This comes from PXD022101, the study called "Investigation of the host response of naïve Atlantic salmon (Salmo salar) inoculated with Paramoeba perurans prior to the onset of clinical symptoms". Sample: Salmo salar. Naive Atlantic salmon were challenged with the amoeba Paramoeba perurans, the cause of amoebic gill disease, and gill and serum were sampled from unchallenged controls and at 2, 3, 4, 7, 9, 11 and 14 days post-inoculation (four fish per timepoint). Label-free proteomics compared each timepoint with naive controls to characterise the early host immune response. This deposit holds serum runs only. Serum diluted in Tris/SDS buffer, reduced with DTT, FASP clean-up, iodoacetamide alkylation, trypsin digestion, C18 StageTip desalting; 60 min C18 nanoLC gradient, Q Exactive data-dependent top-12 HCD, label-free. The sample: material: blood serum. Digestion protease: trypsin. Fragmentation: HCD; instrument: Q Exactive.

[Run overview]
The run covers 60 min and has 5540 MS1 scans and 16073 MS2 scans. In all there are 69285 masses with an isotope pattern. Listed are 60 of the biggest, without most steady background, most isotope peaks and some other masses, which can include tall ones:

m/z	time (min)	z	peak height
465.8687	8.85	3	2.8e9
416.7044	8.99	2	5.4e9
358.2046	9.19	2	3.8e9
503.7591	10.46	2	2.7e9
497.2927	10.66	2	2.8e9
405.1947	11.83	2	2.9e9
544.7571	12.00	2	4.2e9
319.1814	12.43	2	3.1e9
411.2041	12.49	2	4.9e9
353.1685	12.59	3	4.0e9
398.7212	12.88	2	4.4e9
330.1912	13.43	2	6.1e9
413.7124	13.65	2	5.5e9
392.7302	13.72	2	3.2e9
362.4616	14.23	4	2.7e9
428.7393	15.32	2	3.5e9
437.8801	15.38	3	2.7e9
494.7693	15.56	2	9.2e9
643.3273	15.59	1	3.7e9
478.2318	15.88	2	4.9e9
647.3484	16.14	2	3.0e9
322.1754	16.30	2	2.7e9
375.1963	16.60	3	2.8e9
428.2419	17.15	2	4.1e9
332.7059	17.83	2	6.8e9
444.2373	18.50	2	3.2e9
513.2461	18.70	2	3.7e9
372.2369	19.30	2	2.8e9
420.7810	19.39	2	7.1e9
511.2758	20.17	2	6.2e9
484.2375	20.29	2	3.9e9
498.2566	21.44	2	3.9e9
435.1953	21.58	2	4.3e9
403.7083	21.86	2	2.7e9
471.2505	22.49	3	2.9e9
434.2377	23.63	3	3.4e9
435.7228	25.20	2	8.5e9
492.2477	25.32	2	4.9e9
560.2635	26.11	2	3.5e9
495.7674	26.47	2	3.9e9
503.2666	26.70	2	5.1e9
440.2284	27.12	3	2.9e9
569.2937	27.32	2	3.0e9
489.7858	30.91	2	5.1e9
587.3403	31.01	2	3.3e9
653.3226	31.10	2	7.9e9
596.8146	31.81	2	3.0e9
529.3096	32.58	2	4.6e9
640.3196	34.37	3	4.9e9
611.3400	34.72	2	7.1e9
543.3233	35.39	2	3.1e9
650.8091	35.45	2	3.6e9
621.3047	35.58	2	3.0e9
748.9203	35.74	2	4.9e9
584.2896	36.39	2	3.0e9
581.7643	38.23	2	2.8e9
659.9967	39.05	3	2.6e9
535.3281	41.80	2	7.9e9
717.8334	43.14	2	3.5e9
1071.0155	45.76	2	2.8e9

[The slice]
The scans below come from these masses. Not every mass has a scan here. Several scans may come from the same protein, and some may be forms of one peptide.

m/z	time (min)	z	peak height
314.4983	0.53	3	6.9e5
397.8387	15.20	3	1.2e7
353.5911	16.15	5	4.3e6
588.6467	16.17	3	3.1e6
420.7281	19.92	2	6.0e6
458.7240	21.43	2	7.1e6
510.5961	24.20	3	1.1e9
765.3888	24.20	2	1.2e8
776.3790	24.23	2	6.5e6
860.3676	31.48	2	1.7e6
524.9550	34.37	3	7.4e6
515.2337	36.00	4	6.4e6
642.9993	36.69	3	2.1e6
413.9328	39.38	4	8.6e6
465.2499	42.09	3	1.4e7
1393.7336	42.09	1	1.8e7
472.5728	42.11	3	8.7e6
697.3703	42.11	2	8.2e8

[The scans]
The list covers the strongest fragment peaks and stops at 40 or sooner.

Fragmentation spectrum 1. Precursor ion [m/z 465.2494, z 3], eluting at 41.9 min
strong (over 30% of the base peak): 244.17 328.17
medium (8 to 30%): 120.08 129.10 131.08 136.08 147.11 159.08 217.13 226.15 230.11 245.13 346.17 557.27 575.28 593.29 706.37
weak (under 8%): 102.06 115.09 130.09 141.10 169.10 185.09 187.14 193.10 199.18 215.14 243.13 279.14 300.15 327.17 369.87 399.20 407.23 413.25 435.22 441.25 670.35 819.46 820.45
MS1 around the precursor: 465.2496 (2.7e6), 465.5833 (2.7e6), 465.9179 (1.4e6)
Candidates: {"SAAPFTLIEGYPK": "firm"}
From: Hemopexin (hpxb, A0A1S3MVQ2)
What each peak is:
m/z 102.06: Imm-E
m/z 120.08: Imm-F
m/z 129.10: y1-H2O
m/z 130.09: y1-NH3
m/z 131.08: a2
m/z 136.08: Imm-Y
m/z 141.10: internal AP-CO
m/z 147.11: y1
m/z 159.08: b2
m/z 169.10: internal AP
m/z 187.14: internal TL-CO
m/z 215.14: internal TL
m/z 217.13: internal PF-CO
m/z 226.15: y2-H2O
m/z 230.11: b3
m/z 243.13: internal IE
m/z 244.17: y2
m/z 245.13: internal PF
m/z 300.15: internal IEG
m/z 327.17: b4
m/z 328.17: internal PFT-H2O
m/z 346.17: internal PFT
m/z 407.23: y3
m/z 557.27: b6-H2O
m/z 575.28: b6
m/z 593.29: y5
m/z 670.35: b7-H2O
m/z 706.37: y6
m/z 819.46: y7

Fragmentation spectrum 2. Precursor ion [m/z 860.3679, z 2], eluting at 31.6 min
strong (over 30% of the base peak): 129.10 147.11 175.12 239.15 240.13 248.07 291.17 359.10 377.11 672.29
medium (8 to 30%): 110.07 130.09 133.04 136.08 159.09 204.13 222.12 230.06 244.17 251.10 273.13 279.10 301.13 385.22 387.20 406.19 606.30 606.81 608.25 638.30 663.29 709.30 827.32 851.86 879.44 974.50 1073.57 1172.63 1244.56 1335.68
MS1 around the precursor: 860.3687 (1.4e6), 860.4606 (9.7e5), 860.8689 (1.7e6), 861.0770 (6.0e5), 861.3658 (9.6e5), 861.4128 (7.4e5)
Candidates: {"C[Carbamidomethyl]SEVTLDAITSDDSGK + a sodium ion in place of a proton (+21.982 Da) (site open)": "good"}
From: Hemopexin (hpxb, A0A1S3MVQ2)
What each peak is:
m/z 129.10: y1-H2O
m/z 130.09: y1-NH3
m/z 133.04: a1
m/z 147.11: y1
m/z 204.13: y2
m/z 230.06: b2-H2O
m/z 248.07: b2
m/z 291.17: y3
m/z 359.10: b3-H2O
m/z 377.11: b3
m/z 406.19: y4
m/z 608.25: y6
m/z 672.29: b6-H2O
m/z 709.30: y7
m/z 827.32: b7
m/z 851.86: precursor-NH3^2+
m/z 1244.56: y12

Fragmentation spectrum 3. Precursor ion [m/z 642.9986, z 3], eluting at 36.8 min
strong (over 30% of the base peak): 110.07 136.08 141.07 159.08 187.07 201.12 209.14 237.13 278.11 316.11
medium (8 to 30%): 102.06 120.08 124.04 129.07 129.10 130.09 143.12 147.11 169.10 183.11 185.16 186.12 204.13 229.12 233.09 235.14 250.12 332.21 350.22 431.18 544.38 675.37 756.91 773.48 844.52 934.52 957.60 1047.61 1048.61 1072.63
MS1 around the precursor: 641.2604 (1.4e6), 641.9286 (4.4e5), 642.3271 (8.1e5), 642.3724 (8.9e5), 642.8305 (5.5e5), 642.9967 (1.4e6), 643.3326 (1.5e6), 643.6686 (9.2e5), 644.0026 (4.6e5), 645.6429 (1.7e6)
Candidates: {"GEEVYNYDIATQLVK[Carbamidomethyl]K": "fair"}
From: Hemopexin (hpxb, A0A1S3MVQ2), if the peptide is right
What each peak is:
m/z 102.06: Imm-E
m/z 129.10: y1-H2O
m/z 130.09: y1-NH3
m/z 136.08: Imm-Y
m/z 147.11: y1
m/z 159.08: a2
m/z 187.07: b2
m/z 201.12: internal EV-CO
m/z 229.12: internal EV
m/z 250.12: internal YN-CO
m/z 278.11: internal YN
m/z 316.11: b3
m/z 544.38: y4
m/z 675.37: y11^2+
m/z 756.91: y12^2+
m/z 773.48: y6
m/z 844.52: y7
m/z 957.60: y8
m/z 1072.63: y9

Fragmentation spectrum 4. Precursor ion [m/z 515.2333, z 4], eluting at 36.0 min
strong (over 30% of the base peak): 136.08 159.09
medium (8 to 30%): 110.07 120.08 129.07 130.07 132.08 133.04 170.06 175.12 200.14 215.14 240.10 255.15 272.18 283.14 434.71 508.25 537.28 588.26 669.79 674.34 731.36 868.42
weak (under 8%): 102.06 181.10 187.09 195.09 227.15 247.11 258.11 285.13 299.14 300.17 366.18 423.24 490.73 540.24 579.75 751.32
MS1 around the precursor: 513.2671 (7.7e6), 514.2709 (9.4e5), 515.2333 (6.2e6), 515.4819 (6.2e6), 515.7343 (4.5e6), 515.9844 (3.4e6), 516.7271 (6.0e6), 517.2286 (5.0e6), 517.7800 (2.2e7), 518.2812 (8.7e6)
Candidates: {"WLEQYYC[Carbamidomethyl]FHGHNFTR": "firm"}
From: Hemopexin (hpxb, A0A1S3MVQ2)
What each peak is:
m/z 102.06: Imm-E
m/z 110.07: Imm-H
m/z 120.08: Imm-F
m/z 133.04: Imm-C(cam)
m/z 136.08: Imm-Y
m/z 159.09: Imm-W
m/z 175.12: y1
m/z 195.09: internal HG
m/z 240.10: internal EQ-H2O
m/z 258.11: internal EQ
m/z 272.18: a2
m/z 285.13: internal FH
m/z 300.17: b2
m/z 366.18: y6^2+
m/z 423.24: y3
m/z 434.71: y7^2+
m/z 508.25: y8^2+
m/z 537.28: y4
m/z 540.24: b4-NH3
m/z 579.75: y9-NH3^2+
m/z 588.26: y9^2+
m/z 669.79: y10^2+
m/z 674.34: y5
m/z 731.36: y6
m/z 751.32: y11^2+
m/z 868.42: y7

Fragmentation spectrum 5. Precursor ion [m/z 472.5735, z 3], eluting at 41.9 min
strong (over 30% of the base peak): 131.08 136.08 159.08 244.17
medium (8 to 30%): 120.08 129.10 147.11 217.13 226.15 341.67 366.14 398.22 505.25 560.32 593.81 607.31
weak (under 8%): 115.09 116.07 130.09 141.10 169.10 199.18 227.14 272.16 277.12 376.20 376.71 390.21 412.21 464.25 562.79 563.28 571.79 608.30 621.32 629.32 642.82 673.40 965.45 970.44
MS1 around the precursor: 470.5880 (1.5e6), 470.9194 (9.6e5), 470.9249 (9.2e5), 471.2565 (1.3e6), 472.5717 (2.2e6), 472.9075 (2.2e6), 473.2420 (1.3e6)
Candidates: {"SAAPFTLIEGYPK and a sodium ion in place of a proton (+21.982 Da), position not fixed by the fragments": "tentative"}
From: Hemopexin (hpxb, A0A1S3MVQ2), if the peptide is right
What each peak is:
m/z 120.08: Imm-F
m/z 129.10: y1-H2O
m/z 130.09: y1-NH3
m/z 131.08: a2
m/z 136.08: Imm-Y
m/z 141.10: internal AP-CO
m/z 147.11: y1
m/z 159.08: b2
m/z 169.10: internal AP
m/z 226.15: y2-H2O
m/z 227.14: y2-NH3
m/z 244.17: y2
m/z 412.21: y7-H2O^2+
m/z 464.25: y4
m/z 593.81: y10^2+
m/z 629.32: y11^2+

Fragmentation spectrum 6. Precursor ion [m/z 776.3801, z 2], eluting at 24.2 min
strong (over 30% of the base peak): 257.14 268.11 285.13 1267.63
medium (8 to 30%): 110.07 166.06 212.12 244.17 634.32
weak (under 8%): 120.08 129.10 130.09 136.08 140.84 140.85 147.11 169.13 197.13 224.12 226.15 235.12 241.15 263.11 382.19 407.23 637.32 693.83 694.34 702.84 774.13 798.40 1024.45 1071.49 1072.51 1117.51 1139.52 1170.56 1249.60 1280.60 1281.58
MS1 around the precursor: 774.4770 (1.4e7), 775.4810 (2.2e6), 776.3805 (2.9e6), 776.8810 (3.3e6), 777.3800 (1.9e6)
Candidates: {"FHPVSGEVNGVYPK, carrying a sodium ion in place of a proton (+21.982 Da) at an undetermined site": "good"}
From: Hemopexin (hpxb, A0A1S3MVQ2)
What each peak is:
m/z 110.07: Imm-H
m/z 120.08: Imm-F
m/z 129.10: y1-H2O
m/z 130.09: y1-NH3
m/z 136.08: Imm-Y
m/z 147.11: y1
m/z 169.13: internal PV-CO
m/z 197.13: internal PV
m/z 226.15: y2-H2O
m/z 235.12: internal HP
m/z 244.17: y2
m/z 257.14: a2
m/z 285.13: b2
m/z 382.19: b3
m/z 407.23: y3
m/z 634.32: y12^2+
m/z 693.83: y13-H2O^2+
m/z 694.34: y13-H2O^2+ isotope
m/z 702.84: y13^2+
m/z 1071.49: y10
m/z 1249.60: y12-H2O
m/z 1267.63: y12

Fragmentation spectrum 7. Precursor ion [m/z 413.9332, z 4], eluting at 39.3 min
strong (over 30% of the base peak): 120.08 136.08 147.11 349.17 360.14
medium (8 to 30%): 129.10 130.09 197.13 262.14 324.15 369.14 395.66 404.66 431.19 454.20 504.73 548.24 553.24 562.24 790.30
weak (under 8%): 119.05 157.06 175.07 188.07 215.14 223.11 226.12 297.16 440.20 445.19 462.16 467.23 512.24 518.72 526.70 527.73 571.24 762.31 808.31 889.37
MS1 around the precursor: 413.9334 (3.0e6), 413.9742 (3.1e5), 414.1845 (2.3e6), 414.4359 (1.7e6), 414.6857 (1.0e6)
Candidates: {"ELANGVDAVFSYSDK plus a calcium ion in place of two protons (+37.947 Da), site not determined": "tentative"}
From: Hemopexin (hpxb, A0A1S3MVQ2), if the peptide is right
What each peak is:
m/z 120.08: Imm-F
m/z 129.10: y1-H2O
m/z 130.09: y1-NH3
m/z 136.08: Imm-Y
m/z 147.11: y1
m/z 215.14: a2
m/z 262.14: y2
m/z 349.17: y3
m/z 467.23: b5-H2O
m/z 512.24: y4
m/z 526.70: y9-NH3^2+
m/z 790.30: b8-H2O
m/z 808.31: b8
m/z 889.37: b9-H2O

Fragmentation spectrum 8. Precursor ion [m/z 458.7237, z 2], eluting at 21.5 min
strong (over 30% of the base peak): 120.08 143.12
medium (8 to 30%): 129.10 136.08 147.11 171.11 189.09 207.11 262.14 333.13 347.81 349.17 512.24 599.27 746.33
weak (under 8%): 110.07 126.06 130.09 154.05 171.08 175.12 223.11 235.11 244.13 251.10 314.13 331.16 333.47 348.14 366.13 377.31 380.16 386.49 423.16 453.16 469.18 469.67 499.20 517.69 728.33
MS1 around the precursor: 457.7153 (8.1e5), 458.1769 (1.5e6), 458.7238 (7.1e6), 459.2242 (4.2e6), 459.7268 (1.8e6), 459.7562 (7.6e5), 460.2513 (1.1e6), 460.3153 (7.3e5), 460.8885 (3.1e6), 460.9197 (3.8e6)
Candidates: {"AVFSYSDK": "firm"}
From: Hemopexin (hpxb, A0A1S3MVQ2)
What each peak is:
m/z 120.08: Imm-F
m/z 129.10: y1-H2O
m/z 130.09: y1-NH3
m/z 136.08: Imm-Y
m/z 143.12: a2
m/z 147.11: y1
m/z 171.11: b2
m/z 207.11: internal FS-CO
m/z 223.11: internal SY-CO
m/z 235.11: internal FS
m/z 244.13: y2-H2O
m/z 251.10: internal SY
m/z 262.14: y2
m/z 331.16: y3-H2O
m/z 349.17: y3
m/z 453.16: internal SYSD
m/z 512.24: y4
m/z 599.27: y5
m/z 728.33: y6-H2O
m/z 746.33: y6

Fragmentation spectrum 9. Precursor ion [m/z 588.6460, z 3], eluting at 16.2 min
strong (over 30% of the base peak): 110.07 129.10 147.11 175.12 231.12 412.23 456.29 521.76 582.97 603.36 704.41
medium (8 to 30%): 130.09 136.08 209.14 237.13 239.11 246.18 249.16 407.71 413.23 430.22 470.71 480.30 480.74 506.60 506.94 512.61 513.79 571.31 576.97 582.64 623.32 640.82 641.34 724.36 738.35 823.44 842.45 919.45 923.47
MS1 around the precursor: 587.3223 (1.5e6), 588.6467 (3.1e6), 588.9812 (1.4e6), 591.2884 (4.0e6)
Candidates: {"LDTHRDGKHTFPIAR": "firm"}
From: Hemopexin (hpxb, A0A1S3MVQ2)
What each peak is:
m/z 110.07: Imm-H
m/z 175.12: y1
m/z 239.11: internal TH
m/z 412.23: y7-H2O^2+
m/z 456.29: y4
m/z 512.61: y13^3+
m/z 513.79: y9^2+
m/z 521.76: b9-H2O^2+
m/z 571.31: y10^2+
m/z 582.64: precursor-H2O^3+
m/z 582.97: precursor-NH3^3+
m/z 603.36: y5
m/z 623.32: b5
m/z 704.41: y6
m/z 738.35: b6
m/z 923.47: b8

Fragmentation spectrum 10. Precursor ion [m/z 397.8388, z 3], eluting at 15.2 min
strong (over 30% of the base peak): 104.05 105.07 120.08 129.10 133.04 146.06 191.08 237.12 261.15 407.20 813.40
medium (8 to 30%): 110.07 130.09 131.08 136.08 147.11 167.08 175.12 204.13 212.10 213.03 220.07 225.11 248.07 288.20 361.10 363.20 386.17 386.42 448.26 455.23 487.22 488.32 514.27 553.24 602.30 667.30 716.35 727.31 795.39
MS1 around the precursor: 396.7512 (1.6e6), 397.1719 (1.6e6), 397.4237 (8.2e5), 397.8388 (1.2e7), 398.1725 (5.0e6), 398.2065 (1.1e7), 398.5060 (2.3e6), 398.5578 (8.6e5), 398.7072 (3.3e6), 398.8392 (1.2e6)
Candidates: {"MSC[Carbamidomethyl]PNFGHGGK": "firm"}
From: Hemopexin (hpxb, A0A1S3MVQ2)
What each peak is:
m/z 104.05: Imm-M
m/z 110.07: Imm-H
m/z 120.08: Imm-F
m/z 129.10: y1-H2O
m/z 130.09: y1-NH3
m/z 131.08: y3^2+
m/z 133.04: Imm-C(cam)
m/z 147.11: y1
m/z 191.08: a2
m/z 204.13: y2
m/z 212.10: internal PN
m/z 220.07: internal SC[Carbamidomethyl]-CO
m/z 248.07: internal SC[Carbamidomethyl]
m/z 261.15: y3
m/z 361.10: b3-H2O
m/z 407.20: y8^2+
m/z 455.23: y5
m/z 487.22: y9^2+
m/z 602.30: y6
m/z 716.35: y7
m/z 813.40: y8

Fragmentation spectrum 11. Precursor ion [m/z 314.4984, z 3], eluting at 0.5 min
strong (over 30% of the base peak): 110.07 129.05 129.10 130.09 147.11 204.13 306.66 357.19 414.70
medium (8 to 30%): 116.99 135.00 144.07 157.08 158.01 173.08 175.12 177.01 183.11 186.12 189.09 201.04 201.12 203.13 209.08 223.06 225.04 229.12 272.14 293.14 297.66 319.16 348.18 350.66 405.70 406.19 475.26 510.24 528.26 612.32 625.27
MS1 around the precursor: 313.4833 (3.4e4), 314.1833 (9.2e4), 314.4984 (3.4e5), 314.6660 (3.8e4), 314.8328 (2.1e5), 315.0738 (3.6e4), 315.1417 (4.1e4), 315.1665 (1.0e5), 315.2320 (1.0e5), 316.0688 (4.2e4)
Candidates: {"LDTHRDGK": "firm"}
From: Hemopexin (hpxb, A0A1S3MVQ2)
What each peak is:
m/z 110.07: Imm-H
m/z 129.10: y1-H2O
m/z 130.09: y1-NH3
m/z 147.11: y1
m/z 186.12: y2-H2O
m/z 201.12: a2
m/z 204.13: y2
m/z 229.12: b2
m/z 272.14: internal RD
m/z 297.66: y5-H2O^2+
m/z 306.66: y5^2+
m/z 319.16: y3
m/z 348.18: y6-H2O^2+
m/z 357.19: y6^2+
m/z 405.70: y7-H2O^2+
m/z 414.70: y7^2+
m/z 475.26: y4
m/z 510.24: internal DTHR
m/z 612.32: y5

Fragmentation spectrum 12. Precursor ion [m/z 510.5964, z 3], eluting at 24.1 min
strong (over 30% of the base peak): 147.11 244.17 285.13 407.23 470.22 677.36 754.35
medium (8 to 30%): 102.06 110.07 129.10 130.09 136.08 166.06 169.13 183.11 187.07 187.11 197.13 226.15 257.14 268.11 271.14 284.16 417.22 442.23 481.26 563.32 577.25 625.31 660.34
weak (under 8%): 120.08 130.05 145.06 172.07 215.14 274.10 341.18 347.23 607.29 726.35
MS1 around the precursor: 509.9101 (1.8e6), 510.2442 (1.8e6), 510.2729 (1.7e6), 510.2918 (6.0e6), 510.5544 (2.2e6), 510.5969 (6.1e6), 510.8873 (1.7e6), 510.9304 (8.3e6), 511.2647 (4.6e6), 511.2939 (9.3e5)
Relative to scan 6, this peptide measures about 21.98 Da lighter. Shared peaks include scan 6's b2, y1, y2 and y3.
Candidates: {"FHPVSGEVNGVYPK": "firm"}
From: Hemopexin (hpxb, A0A1S3MVQ2)
What each peak is:
m/z 102.06: Imm-E
m/z 110.07: Imm-H
m/z 120.08: Imm-F
m/z 129.10: y1-H2O
m/z 130.09: y1-NH3
m/z 136.08: Imm-Y
m/z 145.06: internal SG
m/z 147.11: y1
m/z 169.13: internal PV-CO
m/z 172.07: internal NG
m/z 187.07: internal GE
m/z 187.11: internal VS
m/z 197.13: internal PV
m/z 226.15: y2-H2O
m/z 244.17: y2
m/z 257.14: a2
m/z 271.14: internal VNG
m/z 274.10: internal SGE
m/z 284.16: internal PVS
m/z 285.13: b2
m/z 341.18: internal PVSG
m/z 407.23: y3
m/z 470.22: internal PVSGE
m/z 481.26: b4
m/z 563.32: y5
m/z 607.29: b6-H2O
m/z 625.31: b6
m/z 660.34: y6-NH3
m/z 677.36: y6
m/z 726.35: a7
m/z 754.35: b7

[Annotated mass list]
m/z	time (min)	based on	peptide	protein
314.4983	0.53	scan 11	LDTHRDGK	hpxb
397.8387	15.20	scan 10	MSC[Carbamidomethyl]PNFGHGGK	hpxb
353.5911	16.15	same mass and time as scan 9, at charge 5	LDTHRDGKHTFPIAR	hpxb
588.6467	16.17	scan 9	LDTHRDGKHTFPIAR	hpxb
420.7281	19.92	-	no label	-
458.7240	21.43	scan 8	AVFSYSDK	hpxb
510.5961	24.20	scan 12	FHPVSGEVNGVYPK	hpxb
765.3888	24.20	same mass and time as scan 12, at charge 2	FHPVSGEVNGVYPK	hpxb
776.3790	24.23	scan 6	FHPVSGEVNGVYPK plus a sodium ion in place of a proton (+21.982 Da), site not determined	hpxb
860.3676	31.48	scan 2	C[Carbamidomethyl]SEVTLDAITSDDSGK plus a sodium ion in place of a proton (+21.982 Da), site not determined	hpxb
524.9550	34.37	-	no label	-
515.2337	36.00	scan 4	WLEQYYC[Carbamidomethyl]FHGHNFTR	hpxb
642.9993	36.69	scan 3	GEEVYNYDIATQLVK[Carbamidomethyl]K (uncertain)	hpxb, if the peptide is right
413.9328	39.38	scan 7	ELANGVDAVFSYSDK, carrying a calcium ion in place of two protons (+37.947 Da) at an undetermined site (only a guess)	hpxb, if the peptide is right
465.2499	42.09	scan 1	SAAPFTLIEGYPK	hpxb
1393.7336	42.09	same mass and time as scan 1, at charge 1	SAAPFTLIEGYPK	hpxb
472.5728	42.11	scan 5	SAAPFTLIEGYPK and a sodium ion in place of a proton (+21.982 Da), position not fixed by the fragments (only a guess)	hpxb, if the peptide is right
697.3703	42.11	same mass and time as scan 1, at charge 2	SAAPFTLIEGYPK	hpxb

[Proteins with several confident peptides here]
- Scans 1, 2, 4, 6, 8, 9, 10, 11 and 12: 8 peptides of Hemopexin (hpxb, A0A1S3MVQ2). These scans cover residues 203-231, 238-248, 252-267, 279-293, 304-311 and 325-337 of its 440 residues. Scans 3, 5 and 7 may belong here too.